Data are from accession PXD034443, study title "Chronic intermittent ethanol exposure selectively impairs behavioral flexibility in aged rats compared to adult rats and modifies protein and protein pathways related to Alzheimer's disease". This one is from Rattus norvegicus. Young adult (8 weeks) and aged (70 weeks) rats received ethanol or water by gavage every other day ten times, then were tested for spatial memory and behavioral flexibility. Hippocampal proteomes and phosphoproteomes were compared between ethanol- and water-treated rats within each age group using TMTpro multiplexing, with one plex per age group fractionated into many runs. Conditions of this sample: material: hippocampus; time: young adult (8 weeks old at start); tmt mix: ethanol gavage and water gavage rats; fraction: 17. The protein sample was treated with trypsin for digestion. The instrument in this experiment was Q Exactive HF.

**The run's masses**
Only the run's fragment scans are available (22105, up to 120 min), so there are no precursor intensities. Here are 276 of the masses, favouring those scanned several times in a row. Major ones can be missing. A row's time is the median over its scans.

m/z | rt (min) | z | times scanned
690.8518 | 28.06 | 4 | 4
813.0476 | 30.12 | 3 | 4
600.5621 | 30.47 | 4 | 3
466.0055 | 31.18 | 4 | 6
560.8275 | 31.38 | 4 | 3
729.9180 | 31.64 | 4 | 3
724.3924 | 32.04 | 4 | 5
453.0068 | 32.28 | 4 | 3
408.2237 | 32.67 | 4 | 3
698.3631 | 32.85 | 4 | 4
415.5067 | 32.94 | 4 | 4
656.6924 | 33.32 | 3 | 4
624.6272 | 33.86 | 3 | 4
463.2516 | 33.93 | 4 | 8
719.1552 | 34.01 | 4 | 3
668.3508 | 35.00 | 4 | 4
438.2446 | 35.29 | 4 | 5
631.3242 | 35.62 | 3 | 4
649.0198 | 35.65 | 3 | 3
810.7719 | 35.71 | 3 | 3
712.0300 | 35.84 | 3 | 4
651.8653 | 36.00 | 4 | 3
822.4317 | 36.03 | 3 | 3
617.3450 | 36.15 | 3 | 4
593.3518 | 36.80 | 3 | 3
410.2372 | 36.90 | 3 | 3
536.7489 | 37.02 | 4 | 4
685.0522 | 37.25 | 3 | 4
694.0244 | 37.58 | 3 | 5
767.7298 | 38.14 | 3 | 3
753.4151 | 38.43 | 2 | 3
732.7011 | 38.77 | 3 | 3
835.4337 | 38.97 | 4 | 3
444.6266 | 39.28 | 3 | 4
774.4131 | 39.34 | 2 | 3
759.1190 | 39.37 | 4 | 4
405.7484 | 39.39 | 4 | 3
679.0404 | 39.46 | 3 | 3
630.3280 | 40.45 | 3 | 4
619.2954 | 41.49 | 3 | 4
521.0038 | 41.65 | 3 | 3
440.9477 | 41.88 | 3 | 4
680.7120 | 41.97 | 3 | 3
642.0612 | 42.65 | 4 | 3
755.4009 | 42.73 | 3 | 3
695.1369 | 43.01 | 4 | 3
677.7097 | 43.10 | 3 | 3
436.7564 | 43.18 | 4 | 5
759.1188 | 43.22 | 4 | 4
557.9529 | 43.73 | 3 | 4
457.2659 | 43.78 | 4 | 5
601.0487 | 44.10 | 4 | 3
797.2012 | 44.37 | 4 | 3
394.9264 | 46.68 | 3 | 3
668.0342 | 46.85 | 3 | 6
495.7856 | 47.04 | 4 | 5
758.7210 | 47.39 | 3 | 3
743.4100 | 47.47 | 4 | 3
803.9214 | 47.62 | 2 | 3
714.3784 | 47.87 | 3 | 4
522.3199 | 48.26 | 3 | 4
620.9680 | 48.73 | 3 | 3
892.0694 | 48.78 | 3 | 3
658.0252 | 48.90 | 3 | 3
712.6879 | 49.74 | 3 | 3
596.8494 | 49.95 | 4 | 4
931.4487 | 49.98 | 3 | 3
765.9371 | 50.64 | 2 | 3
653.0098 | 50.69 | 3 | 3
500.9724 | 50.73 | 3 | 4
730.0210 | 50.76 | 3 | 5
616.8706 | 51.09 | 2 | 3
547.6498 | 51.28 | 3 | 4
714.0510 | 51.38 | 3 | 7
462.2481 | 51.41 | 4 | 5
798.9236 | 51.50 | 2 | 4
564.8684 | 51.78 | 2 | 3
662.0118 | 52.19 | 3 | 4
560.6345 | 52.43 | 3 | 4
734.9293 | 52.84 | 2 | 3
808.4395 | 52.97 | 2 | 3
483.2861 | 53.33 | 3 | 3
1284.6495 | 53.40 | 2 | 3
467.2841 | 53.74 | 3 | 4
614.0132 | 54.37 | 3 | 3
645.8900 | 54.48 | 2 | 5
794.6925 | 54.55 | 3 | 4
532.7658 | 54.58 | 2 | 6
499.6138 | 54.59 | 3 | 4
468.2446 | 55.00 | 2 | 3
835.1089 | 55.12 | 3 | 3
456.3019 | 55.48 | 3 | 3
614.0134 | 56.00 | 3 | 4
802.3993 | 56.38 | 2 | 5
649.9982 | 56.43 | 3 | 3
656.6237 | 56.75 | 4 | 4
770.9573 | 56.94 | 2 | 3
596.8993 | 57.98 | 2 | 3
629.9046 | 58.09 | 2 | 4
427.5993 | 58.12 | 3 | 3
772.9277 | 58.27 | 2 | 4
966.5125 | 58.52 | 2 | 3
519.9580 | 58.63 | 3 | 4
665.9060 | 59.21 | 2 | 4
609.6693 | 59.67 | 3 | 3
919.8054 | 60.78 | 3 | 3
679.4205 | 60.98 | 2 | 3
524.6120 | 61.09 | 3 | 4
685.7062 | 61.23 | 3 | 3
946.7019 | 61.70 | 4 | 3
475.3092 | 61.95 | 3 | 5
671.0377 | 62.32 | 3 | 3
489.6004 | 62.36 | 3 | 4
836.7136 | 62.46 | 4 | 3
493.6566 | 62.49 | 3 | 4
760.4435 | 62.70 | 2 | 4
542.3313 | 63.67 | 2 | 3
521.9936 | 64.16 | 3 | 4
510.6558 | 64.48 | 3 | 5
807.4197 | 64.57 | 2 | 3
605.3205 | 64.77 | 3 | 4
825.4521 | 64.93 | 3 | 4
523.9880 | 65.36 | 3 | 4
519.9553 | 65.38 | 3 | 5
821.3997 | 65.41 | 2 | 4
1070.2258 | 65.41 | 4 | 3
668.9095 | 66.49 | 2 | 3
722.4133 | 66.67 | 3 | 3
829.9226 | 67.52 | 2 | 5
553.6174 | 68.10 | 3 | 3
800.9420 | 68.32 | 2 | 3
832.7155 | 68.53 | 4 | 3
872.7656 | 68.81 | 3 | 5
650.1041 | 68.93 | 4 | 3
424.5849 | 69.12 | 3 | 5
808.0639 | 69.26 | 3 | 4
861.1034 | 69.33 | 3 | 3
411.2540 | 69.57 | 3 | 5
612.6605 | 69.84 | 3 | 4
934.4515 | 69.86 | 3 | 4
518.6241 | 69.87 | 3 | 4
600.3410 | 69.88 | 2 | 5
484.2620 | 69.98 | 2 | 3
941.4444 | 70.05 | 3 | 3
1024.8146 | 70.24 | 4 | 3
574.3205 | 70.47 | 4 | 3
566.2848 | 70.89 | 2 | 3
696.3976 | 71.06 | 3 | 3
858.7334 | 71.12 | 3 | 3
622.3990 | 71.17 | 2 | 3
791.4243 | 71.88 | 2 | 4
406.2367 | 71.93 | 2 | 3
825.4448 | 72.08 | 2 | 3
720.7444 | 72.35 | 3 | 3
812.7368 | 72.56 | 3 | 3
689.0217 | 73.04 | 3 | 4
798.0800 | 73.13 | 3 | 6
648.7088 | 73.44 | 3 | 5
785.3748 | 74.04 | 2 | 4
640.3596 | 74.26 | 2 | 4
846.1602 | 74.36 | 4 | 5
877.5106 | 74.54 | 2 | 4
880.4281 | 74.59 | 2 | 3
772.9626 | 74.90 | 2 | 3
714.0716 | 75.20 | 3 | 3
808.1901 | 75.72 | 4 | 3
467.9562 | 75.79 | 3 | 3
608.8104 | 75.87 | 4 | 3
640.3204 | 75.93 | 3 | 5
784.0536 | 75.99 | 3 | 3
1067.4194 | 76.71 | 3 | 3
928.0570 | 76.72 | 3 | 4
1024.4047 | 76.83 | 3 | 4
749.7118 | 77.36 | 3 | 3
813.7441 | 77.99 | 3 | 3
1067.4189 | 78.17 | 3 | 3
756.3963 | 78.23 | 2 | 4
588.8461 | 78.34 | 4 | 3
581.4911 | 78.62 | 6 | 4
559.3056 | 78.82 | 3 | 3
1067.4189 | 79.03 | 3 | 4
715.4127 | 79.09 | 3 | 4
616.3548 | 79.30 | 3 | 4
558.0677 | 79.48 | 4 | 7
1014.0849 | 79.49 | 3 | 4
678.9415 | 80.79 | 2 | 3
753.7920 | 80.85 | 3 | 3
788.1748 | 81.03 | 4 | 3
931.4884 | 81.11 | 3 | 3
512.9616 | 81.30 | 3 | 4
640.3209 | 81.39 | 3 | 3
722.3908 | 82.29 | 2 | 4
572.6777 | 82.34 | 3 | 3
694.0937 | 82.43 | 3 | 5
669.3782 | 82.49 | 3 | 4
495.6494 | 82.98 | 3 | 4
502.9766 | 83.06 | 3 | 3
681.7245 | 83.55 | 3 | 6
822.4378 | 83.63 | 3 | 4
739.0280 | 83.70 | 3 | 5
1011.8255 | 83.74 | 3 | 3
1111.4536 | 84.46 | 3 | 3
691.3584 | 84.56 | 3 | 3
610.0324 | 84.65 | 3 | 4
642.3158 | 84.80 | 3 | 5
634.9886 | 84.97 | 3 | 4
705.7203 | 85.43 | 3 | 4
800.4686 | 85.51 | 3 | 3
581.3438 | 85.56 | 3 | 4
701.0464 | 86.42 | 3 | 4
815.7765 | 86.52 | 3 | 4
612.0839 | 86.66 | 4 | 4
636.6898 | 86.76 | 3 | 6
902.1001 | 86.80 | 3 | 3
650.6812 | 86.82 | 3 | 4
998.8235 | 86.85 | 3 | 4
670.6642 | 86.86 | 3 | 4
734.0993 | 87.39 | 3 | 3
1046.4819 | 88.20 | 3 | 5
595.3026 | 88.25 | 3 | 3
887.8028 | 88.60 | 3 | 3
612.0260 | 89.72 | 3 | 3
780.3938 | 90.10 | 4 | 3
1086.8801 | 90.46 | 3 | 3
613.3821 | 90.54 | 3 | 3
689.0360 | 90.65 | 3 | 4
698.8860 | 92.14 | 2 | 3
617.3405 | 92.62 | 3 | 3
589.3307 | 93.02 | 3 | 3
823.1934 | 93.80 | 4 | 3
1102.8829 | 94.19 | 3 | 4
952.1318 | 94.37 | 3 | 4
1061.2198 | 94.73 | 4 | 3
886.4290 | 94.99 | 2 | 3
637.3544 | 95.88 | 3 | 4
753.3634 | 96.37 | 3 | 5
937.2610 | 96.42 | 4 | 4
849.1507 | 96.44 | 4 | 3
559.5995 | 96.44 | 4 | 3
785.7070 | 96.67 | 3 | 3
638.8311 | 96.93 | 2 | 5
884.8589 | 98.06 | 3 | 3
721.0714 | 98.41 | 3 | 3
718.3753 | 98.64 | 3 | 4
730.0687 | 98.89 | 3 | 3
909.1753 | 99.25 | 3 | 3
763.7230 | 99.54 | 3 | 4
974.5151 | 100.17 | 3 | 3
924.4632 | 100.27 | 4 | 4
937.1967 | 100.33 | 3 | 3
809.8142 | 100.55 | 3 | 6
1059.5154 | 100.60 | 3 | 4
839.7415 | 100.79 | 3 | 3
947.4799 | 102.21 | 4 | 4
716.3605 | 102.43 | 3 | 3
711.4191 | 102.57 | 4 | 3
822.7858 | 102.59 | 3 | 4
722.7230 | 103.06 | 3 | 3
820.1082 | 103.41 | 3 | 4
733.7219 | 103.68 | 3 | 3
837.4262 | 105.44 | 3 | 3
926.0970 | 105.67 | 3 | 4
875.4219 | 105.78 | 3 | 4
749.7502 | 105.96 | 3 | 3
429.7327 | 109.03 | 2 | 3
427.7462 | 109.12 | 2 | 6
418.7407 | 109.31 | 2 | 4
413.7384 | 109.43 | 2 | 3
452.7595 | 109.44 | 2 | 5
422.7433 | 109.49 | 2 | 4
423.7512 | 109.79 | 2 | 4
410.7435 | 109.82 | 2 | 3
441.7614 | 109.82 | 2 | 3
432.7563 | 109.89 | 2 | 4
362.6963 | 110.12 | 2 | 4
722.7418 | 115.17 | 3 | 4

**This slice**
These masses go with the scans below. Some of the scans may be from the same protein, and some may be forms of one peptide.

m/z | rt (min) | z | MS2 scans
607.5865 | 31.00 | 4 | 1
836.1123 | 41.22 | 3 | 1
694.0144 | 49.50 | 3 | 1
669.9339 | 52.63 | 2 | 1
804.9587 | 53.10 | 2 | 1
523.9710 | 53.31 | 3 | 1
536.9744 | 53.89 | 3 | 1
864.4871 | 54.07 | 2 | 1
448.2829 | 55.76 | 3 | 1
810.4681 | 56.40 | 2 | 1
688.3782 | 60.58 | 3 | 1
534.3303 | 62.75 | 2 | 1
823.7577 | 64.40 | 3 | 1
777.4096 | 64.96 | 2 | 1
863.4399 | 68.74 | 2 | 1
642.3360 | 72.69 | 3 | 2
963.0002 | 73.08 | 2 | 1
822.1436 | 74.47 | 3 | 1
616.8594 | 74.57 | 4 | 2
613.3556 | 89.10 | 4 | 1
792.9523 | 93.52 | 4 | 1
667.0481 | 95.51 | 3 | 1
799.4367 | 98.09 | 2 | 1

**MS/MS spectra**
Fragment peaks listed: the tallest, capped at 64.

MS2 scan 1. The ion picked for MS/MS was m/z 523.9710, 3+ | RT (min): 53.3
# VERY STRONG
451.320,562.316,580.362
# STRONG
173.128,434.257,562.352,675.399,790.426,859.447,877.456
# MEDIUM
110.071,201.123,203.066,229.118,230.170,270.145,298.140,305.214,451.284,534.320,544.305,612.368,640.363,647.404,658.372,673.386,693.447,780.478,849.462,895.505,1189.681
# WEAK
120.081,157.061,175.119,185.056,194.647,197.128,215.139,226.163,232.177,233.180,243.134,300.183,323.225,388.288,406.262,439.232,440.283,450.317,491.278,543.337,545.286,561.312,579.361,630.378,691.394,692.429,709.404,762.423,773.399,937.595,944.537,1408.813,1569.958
Marked peaks: 451.320 y1, 226.163 y1^2, 580.362 y2, 693.447 y3, 780.478 y4, 895.505 y5, 434.257 b1, 562.316 b2, 675.399 b3, 790.426 b4, 877.456 b5, 562.352 y2-H2O, 544.305 b2-H2O, 545.286 b2-NH3, 658.372 b3-NH3, 773.399 b4-NH3, 859.447 b5-H2O, 406.262 a1, 534.320 a2, 647.404 a3, 849.462 a5, 173.128 SL-CO internal, 185.056 DS-H2O internal, 201.123 SL internal, 203.066 DS internal, 215.139 LE-CO internal, 229.118 LD internal, 243.134 LE internal, 305.214 whole tag
Suggested sequence: [TMTpro]-EQLDSLEK[TMTpro] (confidence 99%)
Protein: Mitochondrial potassium channel (Ccdc51, Q5PPN7)

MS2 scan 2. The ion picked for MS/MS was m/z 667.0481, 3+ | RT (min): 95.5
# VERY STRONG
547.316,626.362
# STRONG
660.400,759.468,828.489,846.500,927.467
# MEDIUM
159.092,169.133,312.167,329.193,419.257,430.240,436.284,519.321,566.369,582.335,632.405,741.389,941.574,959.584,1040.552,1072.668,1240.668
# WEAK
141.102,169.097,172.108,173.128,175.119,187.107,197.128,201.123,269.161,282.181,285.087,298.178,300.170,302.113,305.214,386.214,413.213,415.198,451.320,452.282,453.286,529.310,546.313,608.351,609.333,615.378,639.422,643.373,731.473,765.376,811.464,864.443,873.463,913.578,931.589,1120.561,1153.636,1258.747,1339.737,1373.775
Marked peaks: 175.119 y1, 329.193 y3, 430.240 y4, 529.310 y5, 626.362 y6, 741.389 y7, 927.467 y8, 1040.552 y9, 1153.636 y10, 1240.668 y11, 1339.737 y12, 419.257 b1, 547.316 b2, 660.400 b3, 759.468 b4, 846.500 b5, 959.584 b6, 1072.668 b7, 1258.747 b8, 1373.775 b9, 312.167 y3-NH3, 413.213 y4-NH3, 608.351 y6-H2O, 609.333 y6-NH3, 643.373 b3-NH3, 828.489 b5-H2O, 941.574 b6-H2O, 519.321 a2, 632.405 a3, 731.473 a4, 931.589 a6, 169.097 VS-H2O internal, 169.133 PV-CO internal, 173.128 SL-CO internal, 187.107 VS internal, 197.128 PV internal, 201.123 SL internal, 298.178 PVT internal, 300.170 LW internal, 302.113 WD internal, 415.198 LWD internal, 159.092 imm W, 305.214 whole tag
Suggested sequence: [TMTpro]-NQIVSLLWDPVTPGR (confidence 99%)
Protein: Elongator complex protein 1 (Elp1, Q8VHU4)

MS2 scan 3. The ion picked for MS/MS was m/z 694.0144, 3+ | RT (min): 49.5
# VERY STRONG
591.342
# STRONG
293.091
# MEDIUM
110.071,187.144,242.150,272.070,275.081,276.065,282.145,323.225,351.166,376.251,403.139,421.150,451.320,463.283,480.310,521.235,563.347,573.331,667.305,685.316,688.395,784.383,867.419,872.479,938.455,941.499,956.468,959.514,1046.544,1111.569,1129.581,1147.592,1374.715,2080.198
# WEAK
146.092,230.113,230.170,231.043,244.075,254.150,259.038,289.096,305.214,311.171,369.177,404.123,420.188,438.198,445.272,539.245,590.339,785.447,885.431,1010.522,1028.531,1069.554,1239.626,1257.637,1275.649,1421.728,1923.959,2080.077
Marked peaks: 293.091 y2, 421.150 y3, 376.251 b1, 463.283 b2, 591.342 b3, 688.395 b4, 785.447 b5, 872.479 b6, 959.514 b7, 1046.544 b8, 1147.592 b9, 1275.649 b10, 1374.715 b11, 275.081 y2-H2O, 276.065 y2-NH3, 403.139 y3-H2O, 404.123 y3-NH3, 445.272 b2-H2O, 573.331 b3-H2O, 941.499 b7-H2O, 1028.531 b8-H2O, 1129.581 b9-H2O, 1257.637 b10-H2O, 563.347 a3, 230.113 TQ internal, 242.150 IQ internal, 282.145 PPS internal, 289.096 QC[Carbamidomethyl] internal, 369.177 PPSS internal, 305.214 whole tag
Suggested sequence: [TMTpro]-ASQPPSSSTQVTAIQC[Carbamidomethyl]N (confidence 99%)
Protein: Peroxisomal trans-2-enoyl-CoA reductase (Pecr, Q9WVK3)

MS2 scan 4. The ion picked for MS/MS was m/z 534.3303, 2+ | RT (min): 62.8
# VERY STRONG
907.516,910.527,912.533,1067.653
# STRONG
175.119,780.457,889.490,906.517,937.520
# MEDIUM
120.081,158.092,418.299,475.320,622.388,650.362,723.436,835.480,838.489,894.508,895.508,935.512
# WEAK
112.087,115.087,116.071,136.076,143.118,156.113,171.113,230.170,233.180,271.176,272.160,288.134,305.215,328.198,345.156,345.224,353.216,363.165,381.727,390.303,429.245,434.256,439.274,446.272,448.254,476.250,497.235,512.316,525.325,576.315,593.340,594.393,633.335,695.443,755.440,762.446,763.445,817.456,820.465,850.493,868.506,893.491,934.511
Marked peaks: 175.119 y1, 345.224 y3, 446.272 y4, 593.340 y5, 650.362 y6, 418.299 b1, 475.320 b2, 622.388 b3, 723.436 b4, 780.457 b5, 158.092 y1-NH3, 271.176 y2-NH3, 328.198 y3-NH3, 429.245 y4-NH3, 576.315 y5-NH3, 633.335 y6-NH3, 762.446 b5-H2O, 390.303 a1, 594.393 a3, 695.443 a4, 525.325 precursor-H2O^2, 1067.653 precursor, 112.087 imm R-NH3, 120.081 imm F, 305.215 whole tag
Suggested sequence: [TMTpro]-LGFTGLR (confidence 99%)
Protein: Chronophin (Pdxp, Q8VD52)

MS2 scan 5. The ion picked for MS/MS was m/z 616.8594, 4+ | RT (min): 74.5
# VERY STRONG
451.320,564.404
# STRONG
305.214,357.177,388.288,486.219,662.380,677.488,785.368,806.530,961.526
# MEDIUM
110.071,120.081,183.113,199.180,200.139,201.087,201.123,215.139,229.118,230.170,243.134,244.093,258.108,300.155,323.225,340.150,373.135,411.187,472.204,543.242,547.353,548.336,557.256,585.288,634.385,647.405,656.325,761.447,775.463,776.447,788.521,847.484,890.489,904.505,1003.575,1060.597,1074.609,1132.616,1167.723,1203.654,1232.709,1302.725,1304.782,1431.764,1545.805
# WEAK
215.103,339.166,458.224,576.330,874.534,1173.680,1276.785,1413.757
Marked peaks: 451.320 y1, 564.404 y2, 677.488 y3, 806.530 y4, 229.118 b2, 357.177 b3, 486.219 b4, 585.288 b5, 656.325 b6, 785.368 b7, 1431.764 b10, 1545.805 b11, 788.521 y4-H2O, 339.166 b3-H2O, 340.150 b3-NH3, 1413.757 b10-H2O, 201.123 a2, 458.224 a4, 1232.709 precursor^2, 201.087 AE internal, 215.103 VD internal, 215.139 IE-CO internal, 243.134 IE internal, 244.093 DQ internal, 258.108 QE internal, 300.155 EVA internal, 373.135 DQE internal, 472.204 DQEV internal, 547.353 K[TMTpro]N internal, 548.336 DK[TMTpro] internal, 647.405 VDK[TMTpro] internal, 662.380 DK[TMTpro]N internal, 761.447 VDK[TMTpro]N internal, 775.463 DK[TMTpro]NI internal, 776.447 EVDK[TMTpro] internal, 305.214 whole tag
Suggested sequence: LDQEVAEVDK[TMTpro]NIELLK[TMTpro] (confidence 99%)
Protein: Tumor susceptibility gene 101 protein (Tsg101, Q6IRE4)

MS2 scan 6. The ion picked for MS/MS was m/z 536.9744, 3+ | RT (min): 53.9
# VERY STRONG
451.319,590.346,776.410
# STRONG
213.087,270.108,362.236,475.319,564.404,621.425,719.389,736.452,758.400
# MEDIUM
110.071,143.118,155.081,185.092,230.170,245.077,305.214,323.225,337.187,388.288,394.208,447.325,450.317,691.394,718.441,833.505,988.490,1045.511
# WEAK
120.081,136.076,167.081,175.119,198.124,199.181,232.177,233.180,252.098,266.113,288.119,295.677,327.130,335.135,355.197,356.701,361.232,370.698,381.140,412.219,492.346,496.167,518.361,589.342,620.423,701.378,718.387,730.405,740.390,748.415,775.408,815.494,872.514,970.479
Marked peaks: 451.319 y1, 564.404 y2, 621.425 y3, 736.452 y4, 833.505 y5, 362.236 b1, 475.319 b2, 590.346 b3, 719.389 b4, 776.410 b5, 988.490 b7, 1045.511 b8, 718.441 y4-H2O, 815.494 y5-H2O, 872.514 y6-H2O, 701.378 b4-H2O, 758.400 b5-H2O, 970.479 b7-H2O, 447.325 a2, 691.394 a4, 748.415 a5, 155.081 GP internal, 185.092 PD-CO internal, 213.087 PD internal, 245.077 DE internal, 270.108 GPD internal, 327.130 GPDG internal, 305.214 whole tag
Suggested sequence: [TMTpro]-GIDEGPDGLK[TMTpro] (confidence 99%)
Protein: Glycerol-3-phosphate dehydrogenase [NAD(+)] (Gpd1l, D3ZAP9)

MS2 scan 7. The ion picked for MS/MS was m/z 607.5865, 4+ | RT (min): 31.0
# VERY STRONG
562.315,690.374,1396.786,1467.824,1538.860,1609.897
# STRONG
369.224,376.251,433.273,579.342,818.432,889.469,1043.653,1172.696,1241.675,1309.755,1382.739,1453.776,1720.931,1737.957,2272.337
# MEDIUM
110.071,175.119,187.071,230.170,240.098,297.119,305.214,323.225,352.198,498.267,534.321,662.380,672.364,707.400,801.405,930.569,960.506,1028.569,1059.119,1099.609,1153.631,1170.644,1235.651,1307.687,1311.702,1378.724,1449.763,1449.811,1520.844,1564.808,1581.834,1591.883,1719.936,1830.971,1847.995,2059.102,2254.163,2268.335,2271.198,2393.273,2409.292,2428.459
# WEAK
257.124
Marked peaks: 175.119 y1, 369.224 y3, 498.267 y4, 930.569 y5, 1043.653 y6, 1172.696 y7, 1309.755 y8, 1396.786 y9, 1467.824 y10, 1538.860 y11, 1609.897 y12, 1737.957 y13, 376.251 b1, 433.273 b2, 562.315 b3, 690.374 b4, 818.432 b5, 889.469 b6, 960.506 b7, 2059.102 b14, 352.198 y3-NH3, 1449.811 y10-H2O, 1520.844 y11-H2O, 1591.883 y12-H2O, 1719.936 y13-H2O, 1720.931 y13-NH3, 1847.995 y14-H2O, 672.364 b4-H2O, 801.405 b5-NH3, 534.321 a3, 662.380 a4, 187.071 GE internal, 257.124 QQ internal, 110.071 imm H, 305.214 whole tag
Suggested sequence: [TMTpro]-AGEQQAAASHELK[TMTpro]EPPR (confidence 99%)
Protein: Nuclear mitotic apparatus protein 1 (Numa1, A0A8I6AMK5)

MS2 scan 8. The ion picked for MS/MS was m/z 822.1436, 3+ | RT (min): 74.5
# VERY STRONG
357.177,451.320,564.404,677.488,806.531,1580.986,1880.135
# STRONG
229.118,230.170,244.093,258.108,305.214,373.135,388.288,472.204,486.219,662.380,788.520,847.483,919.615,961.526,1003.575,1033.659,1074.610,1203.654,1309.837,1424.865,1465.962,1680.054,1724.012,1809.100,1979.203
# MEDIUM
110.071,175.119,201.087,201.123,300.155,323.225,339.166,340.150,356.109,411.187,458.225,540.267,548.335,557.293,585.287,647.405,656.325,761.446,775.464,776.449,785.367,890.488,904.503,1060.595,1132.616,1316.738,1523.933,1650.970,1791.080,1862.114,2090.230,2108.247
Same neutral mass as scan 5, at another charge and at about the same time. Shared peaks include scan 5's b4, b5, b6, b7, y1, y2, y3 and y4.
Marked peaks: 451.320 y1, 564.404 y2, 677.488 y3, 806.531 y4, 919.615 y5, 1033.659 y6, 1465.962 y7, 1580.986 y8, 1680.054 y9, 1809.100 y10, 1880.135 y11, 1979.203 y12, 2108.247 y13, 229.118 b2, 357.177 b3, 486.219 b4, 585.287 b5, 656.325 b6, 785.367 b7, 788.520 y4-H2O, 1791.080 y10-H2O, 1862.114 y11-H2O, 2090.230 y13-H2O, 339.166 b3-H2O, 340.150 b3-NH3, 201.123 a2, 458.225 a4, 557.293 a5, 201.087 AE internal, 244.093 DQ internal, 258.108 QE internal, 300.155 EVA internal, 373.135 DQE internal, 472.204 DQEV internal, 548.335 DK[TMTpro] internal, 647.405 VDK[TMTpro] internal, 662.380 DK[TMTpro]N internal, 761.446 VDK[TMTpro]N internal, 775.464 DK[TMTpro]NI internal, 776.449 EVDK[TMTpro] internal, 305.214 whole tag
Suggested sequence: LDQEVAEVDK[TMTpro]NIELLK[TMTpro] (confidence 99%)
Protein: Tumor susceptibility gene 101 protein (Tsg101, Q6IRE4)

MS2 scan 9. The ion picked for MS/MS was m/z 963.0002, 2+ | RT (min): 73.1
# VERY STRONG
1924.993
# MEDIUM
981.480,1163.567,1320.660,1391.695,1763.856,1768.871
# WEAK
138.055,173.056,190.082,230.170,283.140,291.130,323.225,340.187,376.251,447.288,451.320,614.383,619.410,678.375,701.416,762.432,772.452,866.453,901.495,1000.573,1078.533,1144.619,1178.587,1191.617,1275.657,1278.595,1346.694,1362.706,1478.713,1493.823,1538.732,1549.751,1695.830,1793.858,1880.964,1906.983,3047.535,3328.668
Marked peaks: 1163.567 y10, 1278.595 y11, 1478.713 y13, 1549.751 y14, 376.251 b1, 447.288 b2, 762.432 b5, 1178.587 b9, 1362.706 b11, 1924.993 precursor
Suggested sequence: [TMTpro]-AASLDASEEALWTTR (confidence 90%)
Protein: Long-chain-fatty-acid--CoA ligase ACSBG1 (Acsbg1, Q924N5)

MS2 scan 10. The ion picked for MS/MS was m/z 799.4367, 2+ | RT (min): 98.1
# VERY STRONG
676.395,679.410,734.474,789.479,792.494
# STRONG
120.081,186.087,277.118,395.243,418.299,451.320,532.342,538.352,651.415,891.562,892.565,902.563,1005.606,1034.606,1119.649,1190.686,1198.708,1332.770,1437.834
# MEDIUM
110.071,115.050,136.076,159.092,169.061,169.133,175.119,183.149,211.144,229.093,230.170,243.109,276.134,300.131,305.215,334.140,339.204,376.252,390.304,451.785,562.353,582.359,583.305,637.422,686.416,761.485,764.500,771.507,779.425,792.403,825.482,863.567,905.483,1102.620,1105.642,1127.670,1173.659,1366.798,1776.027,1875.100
Marked peaks: 418.299 b1, 532.342 b2, 679.410 b3, 792.494 b4, 891.562 b5, 1005.606 b6, 1119.649 b7, 1190.686 b8, 276.134 y2-H2O, 277.118 y2-NH3, 334.140 y3-NH3, 1102.620 b7-NH3, 1173.659 b8-NH3, 390.304 a1, 651.415 a3, 764.500 a4, 863.567 a5, 186.087 AGG internal, 243.109 NAG internal, 300.131 NNA internal, 120.081 imm F, 305.215 whole tag, 892.565 b5+i
Suggested sequence: [TMTpro]-INFLVNNAGGQF (confidence 99%)
Protein: Peroxisomal trans-2-enoyl-CoA reductase (Pecr, Q9WVK3)

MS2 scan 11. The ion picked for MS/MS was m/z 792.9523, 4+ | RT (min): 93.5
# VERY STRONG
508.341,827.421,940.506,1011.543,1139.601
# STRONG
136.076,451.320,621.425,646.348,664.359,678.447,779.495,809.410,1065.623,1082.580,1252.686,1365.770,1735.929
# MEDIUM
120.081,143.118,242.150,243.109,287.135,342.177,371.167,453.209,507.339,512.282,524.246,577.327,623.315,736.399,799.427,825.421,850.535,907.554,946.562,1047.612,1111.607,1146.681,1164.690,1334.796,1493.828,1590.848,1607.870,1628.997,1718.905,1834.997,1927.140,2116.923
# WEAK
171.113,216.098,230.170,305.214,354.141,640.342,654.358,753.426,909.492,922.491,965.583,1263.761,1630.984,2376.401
Marked peaks: 451.320 y1, 508.341 y2, 621.425 y3, 678.447 y4, 779.495 y5, 850.535 y6, 907.554 y7, 1065.623 y9, 1164.690 y10, 1263.761 y11, 1334.796 y12, 577.327 b3, 664.359 b4, 827.421 b5, 940.506 b6, 1011.543 b7, 1082.580 b8, 1139.601 b9, 1252.686 b10, 1365.770 b11, 1493.828 b12, 1607.870 b13, 1735.929 b14, 1834.997 b15, 946.562 y8-H2O, 1047.612 y9-H2O, 1146.681 y10-H2O, 646.348 b4-H2O, 809.410 b5-H2O, 922.491 b6-H2O, 1590.848 b13-NH3, 1718.905 b14-NH3, 799.427 a5, 1111.607 a9, 143.118 GL-CO internal, 171.113 GL internal, 216.098 QS internal, 242.150 LQ internal, 243.109 QN internal, 287.135 TGGA internal, 342.177 NQV internal, 371.167 QNQ internal, 136.076 imm Y, 305.214 whole tag
Suggested sequence: [TMTpro]-SGQSYLAAGLLQNQVAVVTGGATGIGK[TMTpro] (confidence 99%)
Protein: Peroxisomal trans-2-enoyl-CoA reductase (Pecr, Q9WVK3)

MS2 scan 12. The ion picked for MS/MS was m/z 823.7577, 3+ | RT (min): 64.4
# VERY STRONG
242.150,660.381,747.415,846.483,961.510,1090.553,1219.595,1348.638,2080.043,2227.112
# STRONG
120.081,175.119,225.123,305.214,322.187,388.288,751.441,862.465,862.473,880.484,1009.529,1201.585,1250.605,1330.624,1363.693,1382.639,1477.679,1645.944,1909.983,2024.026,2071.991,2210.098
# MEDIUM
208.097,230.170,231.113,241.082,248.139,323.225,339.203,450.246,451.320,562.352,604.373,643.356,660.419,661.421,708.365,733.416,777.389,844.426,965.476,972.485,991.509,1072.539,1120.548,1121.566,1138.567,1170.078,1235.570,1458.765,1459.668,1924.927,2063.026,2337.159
Marked peaks: 175.119 y1, 322.187 y2, 450.246 y3, 660.381 y5, 747.415 y6, 846.483 y7, 961.510 y8, 1090.553 y9, 1219.595 y10, 1348.638 y11, 1477.679 y12, 1909.983 y13, 2024.026 y14, 242.150 b2, 643.356 y5-NH3, 1072.539 y9-H2O, 1201.585 y10-H2O, 1330.624 y11-H2O, 1459.668 y12-H2O, 2063.026 y15-H2O, 2210.098 y16-H2O, 1170.078 y17-NH3^2, 225.123 b2-NH3, 339.203 PLQ internal, 562.352 K[TMTpro]E internal, 604.373 GNK[TMTpro] internal, 733.416 GNK[TMTpro]E internal, 751.441 FGNK[TMTpro] internal, 120.081 imm F, 305.214 whole tag
Suggested sequence: IQFGNK[TMTpro]EEEEDVSPLQFR (confidence 99%)
Protein: Elongator complex protein 1 (Elp1, Q8VHU4)

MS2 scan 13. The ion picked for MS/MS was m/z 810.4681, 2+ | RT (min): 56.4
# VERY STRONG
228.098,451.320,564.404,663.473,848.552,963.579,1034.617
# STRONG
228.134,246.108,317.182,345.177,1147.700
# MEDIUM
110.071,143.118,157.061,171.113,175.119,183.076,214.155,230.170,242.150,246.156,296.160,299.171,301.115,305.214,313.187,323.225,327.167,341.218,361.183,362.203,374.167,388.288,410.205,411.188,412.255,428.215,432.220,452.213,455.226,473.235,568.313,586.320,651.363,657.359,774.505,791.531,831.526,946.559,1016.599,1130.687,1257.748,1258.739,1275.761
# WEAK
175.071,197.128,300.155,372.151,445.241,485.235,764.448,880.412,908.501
Marked peaks: 451.320 y1, 564.404 y2, 663.473 y3, 791.531 y4, 848.552 y5, 963.579 y6, 1034.617 y7, 1147.700 y8, 1275.761 y9, 175.071 b2, 246.108 b3, 345.177 b4, 473.235 b5, 586.320 b6, 657.359 b7, 774.505 y4-NH3, 831.526 y5-NH3, 946.559 y6-NH3, 1016.599 y7-H2O, 1257.748 y9-H2O, 1258.739 y9-NH3, 157.061 b2-H2O, 228.098 b3-H2O, 327.167 b4-H2O, 455.226 b5-H2O, 568.313 b6-H2O, 317.182 a4, 445.241 a5, 143.118 AV-CO internal, 171.113 AV internal, 214.155 QL-CO internal, 228.134 VQ internal, 242.150 QL internal, 299.171 AVQ internal, 300.155 LAD internal, 301.115 DGQ internal, 313.187 QLA internal, 341.218 VQL internal, 372.151 ADGQ internal, 412.255 AVQL internal, 428.215 QLAD internal, 305.214 whole tag
Suggested sequence: SSAVQLADGQVLK[TMTpro] (confidence 99%)
Protein: Elongator complex protein 1 (Elp1, Q8VHU4)

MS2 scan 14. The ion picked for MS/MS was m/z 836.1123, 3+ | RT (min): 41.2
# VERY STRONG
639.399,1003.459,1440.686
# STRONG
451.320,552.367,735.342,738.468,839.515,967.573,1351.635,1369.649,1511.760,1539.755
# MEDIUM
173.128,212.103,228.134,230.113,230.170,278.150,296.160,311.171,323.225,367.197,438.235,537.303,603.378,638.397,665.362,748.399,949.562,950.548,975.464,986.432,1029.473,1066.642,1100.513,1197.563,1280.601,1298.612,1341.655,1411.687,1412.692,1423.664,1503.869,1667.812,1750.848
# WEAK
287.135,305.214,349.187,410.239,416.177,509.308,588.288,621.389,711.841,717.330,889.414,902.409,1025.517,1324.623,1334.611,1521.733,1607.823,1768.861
Marked peaks: 451.320 y1, 552.367 y2, 639.399 y3, 738.468 y4, 839.515 y5, 967.573 y6, 1066.642 y7, 1503.869 y12, 287.135 b3, 416.177 b4, 735.342 b6, 889.414 b8, 1003.459 b9, 1100.513 b10, 1197.563 b11, 1298.612 b12, 1369.649 b13, 1440.686 b14, 1539.755 b15, 1667.812 b16, 1768.861 b17, 621.389 y3-H2O, 949.562 y6-H2O, 950.548 y6-NH3, 717.330 b6-H2O, 986.432 b9-NH3, 1280.601 b12-H2O, 1351.635 b13-H2O, 1423.664 b14-NH3, 711.841 b14-H2O^2, 1521.733 b15-H2O, 1750.848 b17-H2O, 975.464 a9, 1341.655 a13, 1412.692 a14, 1511.760 a15, 212.103 NP internal, 228.134 VQ internal, 230.113 QT internal, 278.150 PPT-H2O internal, 296.160 PPT internal, 367.197 PPTA internal, 438.235 PPTAA internal, 537.303 PPTAAV internal, 305.214 whole tag
Suggested sequence: TGQEYRPGNPPTAAVQTVSTK[TMTpro] (confidence 95%)
Protein: Bifunctional glutamate/proline--tRNA ligase (Eprs1, A0A8I6GJ92)

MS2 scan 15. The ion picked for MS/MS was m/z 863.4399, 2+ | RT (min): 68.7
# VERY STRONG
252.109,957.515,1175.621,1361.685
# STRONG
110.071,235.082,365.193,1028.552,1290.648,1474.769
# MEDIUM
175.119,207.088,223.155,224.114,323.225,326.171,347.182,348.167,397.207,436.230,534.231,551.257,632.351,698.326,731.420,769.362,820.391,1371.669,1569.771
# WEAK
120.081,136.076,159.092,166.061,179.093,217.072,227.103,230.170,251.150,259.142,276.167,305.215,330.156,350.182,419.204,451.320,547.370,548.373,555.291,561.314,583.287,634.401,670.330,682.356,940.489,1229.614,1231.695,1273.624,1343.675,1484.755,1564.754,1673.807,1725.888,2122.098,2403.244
Marked peaks: 175.119 y1, 276.167 y2, 561.314 y4, 632.351 y5, 731.420 y6, 957.515 y8, 1028.552 y9, 1175.621 y10, 1290.648 y11, 1361.685 y12, 1474.769 y13, 252.109 b2, 365.193 b3, 436.230 b4, 551.257 b5, 698.326 b6, 769.362 b7, 583.287 b11^2, 259.142 y2-NH3, 940.489 y8-NH3, 1273.624 y11-NH3, 1343.675 y12-H2O, 235.082 b2-NH3, 347.182 b3-H2O, 348.167 b3-NH3, 419.204 b4-NH3, 534.231 b5-NH3, 224.114 a2, 670.330 a6, 223.155 HI-CO internal, 227.103 PE internal, 251.150 HI internal, 326.171 PEV internal, 397.207 APEV internal, 682.356 PEVAWV internal, 110.071 imm H, 120.081 imm F, 159.092 imm W
Suggested sequence: NHIADFAPEVAWVTR (confidence 99%)
Protein: Bifunctional glutamate/proline--tRNA ligase (Eprs1, A0A8I6GJ92)

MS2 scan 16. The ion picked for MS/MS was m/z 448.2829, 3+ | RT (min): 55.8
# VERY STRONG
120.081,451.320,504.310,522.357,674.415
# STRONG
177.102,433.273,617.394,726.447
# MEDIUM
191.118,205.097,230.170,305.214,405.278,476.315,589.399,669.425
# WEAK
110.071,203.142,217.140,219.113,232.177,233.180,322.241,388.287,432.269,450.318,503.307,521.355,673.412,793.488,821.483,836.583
Marked peaks: 451.320 y1, 522.357 y2, 669.425 y3, 726.447 y4, 433.273 b1, 504.310 b2, 617.394 b3, 674.415 b4, 821.483 b5, 405.278 a1, 476.315 a2, 589.399 a3, 793.488 a5, 177.102 GF-CO internal, 191.118 FA-CO internal, 205.097 GF internal, 219.113 FA internal, 120.081 imm F, 305.214 whole tag
Suggested sequence: [TMTpro]-QALGFAK[TMTpro] (confidence 99%)
Protein: Long-chain-fatty-acid--CoA ligase ACSBG1 (Acsbg1, Q924N5)

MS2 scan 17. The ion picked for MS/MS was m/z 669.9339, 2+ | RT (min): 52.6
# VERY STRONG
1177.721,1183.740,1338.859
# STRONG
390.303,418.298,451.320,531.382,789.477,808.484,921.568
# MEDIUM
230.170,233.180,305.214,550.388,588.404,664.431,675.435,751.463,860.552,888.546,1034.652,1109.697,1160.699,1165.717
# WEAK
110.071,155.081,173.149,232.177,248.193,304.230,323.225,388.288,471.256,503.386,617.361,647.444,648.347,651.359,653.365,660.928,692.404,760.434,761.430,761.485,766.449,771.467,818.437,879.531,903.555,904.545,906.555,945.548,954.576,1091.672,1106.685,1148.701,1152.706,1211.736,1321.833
Marked peaks: 451.320 y1, 550.388 y2, 664.431 y3, 751.463 y4, 808.484 y5, 921.568 y6, 418.298 b1, 531.382 b2, 588.404 b3, 675.435 b4, 789.477 b5, 888.546 b6, 903.555 y6-H2O, 904.545 y6-NH3, 771.467 b5-H2O, 390.303 a1, 503.386 a2, 647.444 a4, 761.485 a5, 860.552 a6, 660.928 precursor-H2O^2, 1338.859 precursor, 305.214 whole tag
Suggested sequence: [TMTpro]-IIGSNVK[TMTpro] (confidence 99%)
Protein: Glycerol-3-phosphate dehydrogenase [NAD(+)] (Gpd1l, D3ZAP9)

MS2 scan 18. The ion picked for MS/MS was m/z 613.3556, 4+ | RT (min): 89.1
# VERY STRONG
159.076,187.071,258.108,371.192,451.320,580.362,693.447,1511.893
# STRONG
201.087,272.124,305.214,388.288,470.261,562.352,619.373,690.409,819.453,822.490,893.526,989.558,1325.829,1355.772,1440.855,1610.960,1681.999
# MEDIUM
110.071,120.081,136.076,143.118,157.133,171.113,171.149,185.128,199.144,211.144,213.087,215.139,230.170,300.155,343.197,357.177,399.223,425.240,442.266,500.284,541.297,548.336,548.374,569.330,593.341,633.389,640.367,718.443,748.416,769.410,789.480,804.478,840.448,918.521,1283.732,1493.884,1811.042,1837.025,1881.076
Marked peaks: 451.320 y1, 580.362 y2, 693.447 y3, 822.490 y4, 893.526 y5, 1325.829 y6, 1440.855 y7, 1511.893 y8, 1610.960 y9, 1681.999 y10, 1811.042 y11, 187.071 b2, 258.108 b3, 371.192 b4, 470.261 b5, 569.330 b6, 640.367 b7, 769.410 b8, 840.448 b9, 562.352 y2-H2O, 804.478 y4-H2O, 1493.884 y8-H2O, 159.076 a2, 343.197 a4, 442.266 a5, 143.118 VA-CO internal, 157.133 AL-CO internal, 171.113 VA internal, 171.149 VV-CO internal, 185.128 AL internal, 199.144 VV internal, 201.087 AE internal, 272.124 AEA internal, 300.155 VAE internal, 357.177 AVAD internal, 399.223 VVAE internal, 548.336 DK[TMTpro] internal, 619.373 ADK[TMTpro] internal, 633.389 K[TMTpro]AE internal, 690.409 ADK[TMTpro]A internal, 718.443 VADK[TMTpro] internal, 748.416 DK[TMTpro]AE internal, 305.214 whole tag
Suggested sequence: DAALVVAEAVADK[TMTpro]AELEK[TMTpro] (confidence 99%)
Protein: Ran GTPase-activating protein 1 (Rangap1, A0A0G2K5R3)

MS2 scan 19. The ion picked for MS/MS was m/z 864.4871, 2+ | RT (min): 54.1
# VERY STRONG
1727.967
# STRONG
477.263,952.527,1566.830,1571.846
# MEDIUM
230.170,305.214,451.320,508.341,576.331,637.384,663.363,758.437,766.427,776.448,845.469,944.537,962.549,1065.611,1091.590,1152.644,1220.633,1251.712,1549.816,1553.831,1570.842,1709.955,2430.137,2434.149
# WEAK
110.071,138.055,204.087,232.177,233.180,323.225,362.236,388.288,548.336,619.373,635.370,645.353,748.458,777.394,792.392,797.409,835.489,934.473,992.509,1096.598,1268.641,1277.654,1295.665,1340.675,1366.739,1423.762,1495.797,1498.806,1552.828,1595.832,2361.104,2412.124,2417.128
Marked peaks: 451.320 y1, 508.341 y2, 637.384 y3, 766.427 y4, 952.527 y6, 1065.611 y7, 1152.644 y8, 1251.712 y9, 1366.739 y10, 362.236 b1, 477.263 b2, 576.331 b3, 663.363 b4, 776.448 b5, 962.549 b7, 1091.590 b8, 1220.633 b9, 1277.654 b10, 619.373 y3-H2O, 645.353 b4-H2O, 758.437 b5-H2O, 845.469 b6-H2O, 944.537 b7-H2O, 548.336 a3, 635.370 a4, 1727.967 precursor, 305.214 whole tag
Suggested sequence: [TMTpro]-GDVSISVEEGK[TMTpro] (confidence 99%)
Protein: Bifunctional glutamate/proline--tRNA ligase (Eprs1, A0A8I6GJ92)

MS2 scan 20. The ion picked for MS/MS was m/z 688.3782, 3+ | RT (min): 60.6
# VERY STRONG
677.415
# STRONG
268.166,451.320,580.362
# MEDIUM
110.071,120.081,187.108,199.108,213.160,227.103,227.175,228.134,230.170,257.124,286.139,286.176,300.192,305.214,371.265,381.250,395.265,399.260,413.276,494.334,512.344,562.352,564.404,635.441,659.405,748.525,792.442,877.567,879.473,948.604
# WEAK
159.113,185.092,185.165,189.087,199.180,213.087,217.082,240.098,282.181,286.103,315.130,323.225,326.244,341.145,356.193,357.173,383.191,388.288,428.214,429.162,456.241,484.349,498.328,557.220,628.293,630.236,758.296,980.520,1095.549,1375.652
Marked peaks: 451.320 y1, 580.362 y2, 677.415 y3, 792.442 y4, 879.473 y5, 980.520 y6, 1095.549 y7, 187.108 b2, 286.176 b3, 399.260 b4, 512.344 b5, 562.352 y2-H2O, 659.405 y3-H2O, 268.166 b3-H2O, 381.250 b4-H2O, 494.334 b5-H2O, 159.113 a2, 371.265 a4, 484.349 a5, 185.092 DP-CO internal, 185.165 VL-CO internal, 189.087 TS internal, 199.108 PE-CO internal, 199.180 LI-CO internal, 213.087 DP internal, 213.160 VL internal, 217.082 TD internal, 227.103 PE internal, 227.175 LI internal, 228.134 VQ internal, 257.124 QQ internal, 282.181 SVL-H2O internal, 300.192 SVL internal, 326.244 VLI internal, 356.193 VQQ internal, 413.276 SVLI internal, 429.162 SDPE internal, 305.214 whole tag
Suggested sequence: VSVLIVQQTDTSDPEK[TMTpro] (confidence 99%)
Protein: Ran GTPase-activating protein 1 (Rangap1, A0A0G2K5R3)

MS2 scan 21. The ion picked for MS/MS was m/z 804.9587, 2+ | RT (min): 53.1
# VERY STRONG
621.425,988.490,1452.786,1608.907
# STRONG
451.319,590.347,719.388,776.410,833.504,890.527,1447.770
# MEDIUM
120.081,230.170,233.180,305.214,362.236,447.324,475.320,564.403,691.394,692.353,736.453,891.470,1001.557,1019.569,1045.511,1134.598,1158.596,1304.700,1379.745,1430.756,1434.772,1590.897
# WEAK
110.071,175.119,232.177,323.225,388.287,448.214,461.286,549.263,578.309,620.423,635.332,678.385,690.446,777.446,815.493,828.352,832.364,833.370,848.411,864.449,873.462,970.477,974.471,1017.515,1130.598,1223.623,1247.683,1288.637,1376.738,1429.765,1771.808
The same neutral mass as scan 6, at another charge. The peaks in common include that scan's b5, b7, b8, y1, y2, y3, y4 and y5.
Marked peaks: 451.319 y1, 564.403 y2, 621.425 y3, 736.453 y4, 833.504 y5, 890.527 y6, 1019.569 y7, 1134.598 y8, 1247.683 y9, 362.236 b1, 475.320 b2, 590.347 b3, 719.388 b4, 776.410 b5, 873.462 b6, 988.490 b7, 1045.511 b8, 1158.596 b9, 815.493 y5-H2O, 1001.557 y7-H2O, 970.477 b7-H2O, 447.324 a2, 691.394 a4, 1017.515 a8, 1130.598 a9, 1608.907 precursor, 305.214 whole tag
Suggested sequence: [TMTpro]-GIDEGPDGLK[TMTpro] (confidence 99%)
Protein: Glycerol-3-phosphate dehydrogenase [NAD(+)] (Gpd1l, D3ZAP9)

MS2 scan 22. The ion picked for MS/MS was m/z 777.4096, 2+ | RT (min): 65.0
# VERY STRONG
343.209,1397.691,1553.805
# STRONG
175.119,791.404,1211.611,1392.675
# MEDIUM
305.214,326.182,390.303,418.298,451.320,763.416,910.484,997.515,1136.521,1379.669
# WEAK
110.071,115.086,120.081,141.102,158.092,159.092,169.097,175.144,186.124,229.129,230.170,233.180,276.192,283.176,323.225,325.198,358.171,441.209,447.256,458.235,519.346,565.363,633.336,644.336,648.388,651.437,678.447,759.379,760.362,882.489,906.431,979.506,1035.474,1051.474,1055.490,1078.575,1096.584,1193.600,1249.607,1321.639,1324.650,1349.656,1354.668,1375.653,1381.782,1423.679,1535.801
Marked peaks: 175.119 y1, 343.209 y3, 458.235 y4, 644.336 y6, 791.404 y7, 906.431 y8, 1035.474 y9, 1136.521 y10, 418.298 b1, 519.346 b2, 648.388 b3, 763.416 b4, 910.484 b5, 997.515 b6, 1096.584 b7, 1211.611 b8, 158.092 y1-NH3, 229.129 y2-NH3, 325.198 y3-H2O, 326.182 y3-NH3, 441.209 y4-NH3, 979.506 b6-H2O, 1078.575 b7-H2O, 1193.600 b8-H2O, 390.303 a1, 882.489 a5, 1553.805 precursor, 141.102 PA-CO internal, 169.097 PA internal, 120.081 imm F, 305.214 whole tag
Suggested sequence: [TMTpro]-ITEDFSVDPAR (confidence 99%)
Protein: Chronophin (Pdxp, Q8VD52)

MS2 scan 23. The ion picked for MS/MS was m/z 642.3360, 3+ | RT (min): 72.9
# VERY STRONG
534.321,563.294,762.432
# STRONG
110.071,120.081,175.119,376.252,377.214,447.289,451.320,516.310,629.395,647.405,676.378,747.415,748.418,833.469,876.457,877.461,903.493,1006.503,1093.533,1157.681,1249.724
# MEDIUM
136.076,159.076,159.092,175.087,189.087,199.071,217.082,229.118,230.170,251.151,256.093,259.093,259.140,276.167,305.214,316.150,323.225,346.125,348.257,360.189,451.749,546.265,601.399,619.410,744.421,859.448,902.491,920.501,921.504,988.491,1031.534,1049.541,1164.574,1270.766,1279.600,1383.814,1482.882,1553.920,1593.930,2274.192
The same neutral mass as scan 9, in a different charge state and at about the same time. Shared peaks include that scan's b1, b2 and b5.
Marked peaks: 175.119 y1, 276.167 y2, 377.214 y3, 563.294 y4, 676.378 y5, 747.415 y6, 876.457 y7, 376.252 b1, 447.289 b2, 534.321 b3, 647.405 b4, 762.432 b5, 833.469 b6, 920.501 b7, 1049.541 b8, 259.140 y2-NH3, 360.189 y3-NH3, 546.265 y4-NH3, 516.310 b3-H2O, 629.395 b4-H2O, 744.421 b5-H2O, 902.491 b7-H2O, 1031.534 b8-H2O, 348.257 a1, 619.410 a4, 159.076 AS internal, 189.087 SE-CO internal, 199.071 SE-H2O internal, 217.082 SE internal, 229.118 LD internal, 259.093 EE internal, 316.150 SLD internal, 346.125 SEE internal, 159.092 imm W, 305.214 whole tag
Suggested sequence: [TMTpro]-AASLDASEEALWTTR (confidence 99%)
Protein: Long-chain-fatty-acid--CoA ligase ACSBG1 (Acsbg1, Q924N5)

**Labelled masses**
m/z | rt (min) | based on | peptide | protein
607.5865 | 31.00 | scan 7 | [TMTpro]-AGEQQAAASHELK[TMTpro]EPPR | Numa1
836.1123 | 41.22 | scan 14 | TGQEYRPGNPPTAAVQTVSTK[TMTpro] | Eprs1
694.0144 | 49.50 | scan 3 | [TMTpro]-ASQPPSSSTQVTAIQC[Carbamidomethyl]N | Pecr
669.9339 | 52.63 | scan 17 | [TMTpro]-IIGSNVK[TMTpro] | Gpd1l
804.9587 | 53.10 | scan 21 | [TMTpro]-GIDEGPDGLK[TMTpro] | Gpd1l
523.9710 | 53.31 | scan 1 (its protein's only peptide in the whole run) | [TMTpro]-EQLDSLEK[TMTpro] | Ccdc51 (rests on one peptide)
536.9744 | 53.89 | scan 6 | [TMTpro]-GIDEGPDGLK[TMTpro] | Gpd1l
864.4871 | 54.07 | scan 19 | [TMTpro]-GDVSISVEEGK[TMTpro] | Eprs1
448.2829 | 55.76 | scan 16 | [TMTpro]-QALGFAK[TMTpro] | Acsbg1
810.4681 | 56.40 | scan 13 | SSAVQLADGQVLK[TMTpro] | Elp1
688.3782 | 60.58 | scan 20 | VSVLIVQQTDTSDPEK[TMTpro] | Rangap1
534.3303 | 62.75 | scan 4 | [TMTpro]-LGFTGLR | Pdxp
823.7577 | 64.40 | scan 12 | IQFGNK[TMTpro]EEEEDVSPLQFR | Elp1
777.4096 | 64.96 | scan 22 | [TMTpro]-ITEDFSVDPAR | Pdxp
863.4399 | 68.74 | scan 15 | NHIADFAPEVAWVTR | Eprs1
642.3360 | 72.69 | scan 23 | [TMTpro]-AASLDASEEALWTTR | Acsbg1
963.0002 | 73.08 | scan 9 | [TMTpro]-AASLDASEEALWTTR | Acsbg1
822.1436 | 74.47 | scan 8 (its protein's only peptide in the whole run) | LDQEVAEVDK[TMTpro]NIELLK[TMTpro] | Tsg101 (rests on one peptide)
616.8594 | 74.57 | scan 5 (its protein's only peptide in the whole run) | LDQEVAEVDK[TMTpro]NIELLK[TMTpro] | Tsg101 (rests on one peptide)
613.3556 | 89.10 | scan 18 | DAALVVAEAVADK[TMTpro]AELEK[TMTpro] | Rangap1
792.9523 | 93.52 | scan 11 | [TMTpro]-SGQSYLAAGLLQNQVAVVTGGATGIGK[TMTpro] | Pecr
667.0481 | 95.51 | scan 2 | [TMTpro]-NQIVSLLWDPVTPGR | Elp1
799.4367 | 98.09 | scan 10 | [TMTpro]-INFLVNNAGGQF | Pecr

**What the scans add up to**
- Scans 2, 12 and 13: 3 peptides of Elongator complex protein 1 (Elp1, Q8VHU4). These scans cover residues 344-358, 486-503 and 567-579 of its 1331 residues.
- Scans 3, 10 and 11: 3 peptides of Peroxisomal trans-2-enoyl-CoA reductase (Pecr, Q9WVK3). These scans cover residues 6-32, 64-80 and 101-112 of its 303 residues.
- Scans 4 and 22: 2 peptides of Chronophin (Pdxp, Q8VD52). These scans cover residues 75-81 and 218-228 of its 309 residues.
- Scans 6, 17 and 21: 2 peptides of Glycerol-3-phosphate dehydrogenase [NAD(+)] (Gpd1l, D3ZAP9). These scans cover residues 23-29 and 123-132 of its 351 residues.
- Scans 9, 16 and 23: 2 peptides of Long-chain-fatty-acid--CoA ligase ACSBG1 (Acsbg1, Q924N5). These scans cover residues 68-82 and 435-441 of its 721 residues.
- Scans 14, 15 and 19: 3 peptides of Bifunctional glutamate/proline--tRNA ligase (Eprs1, A0A8I6GJ92). These scans cover residues 26-36, 802-822 and 1099-1113 of its 1519 residues.
- Scans 18 and 20: 2 peptides of Ran GTPase-activating protein 1 (Rangap1, A0A0G2K5R3). These scans cover residues 356-373 and 500-515 of its 634 residues.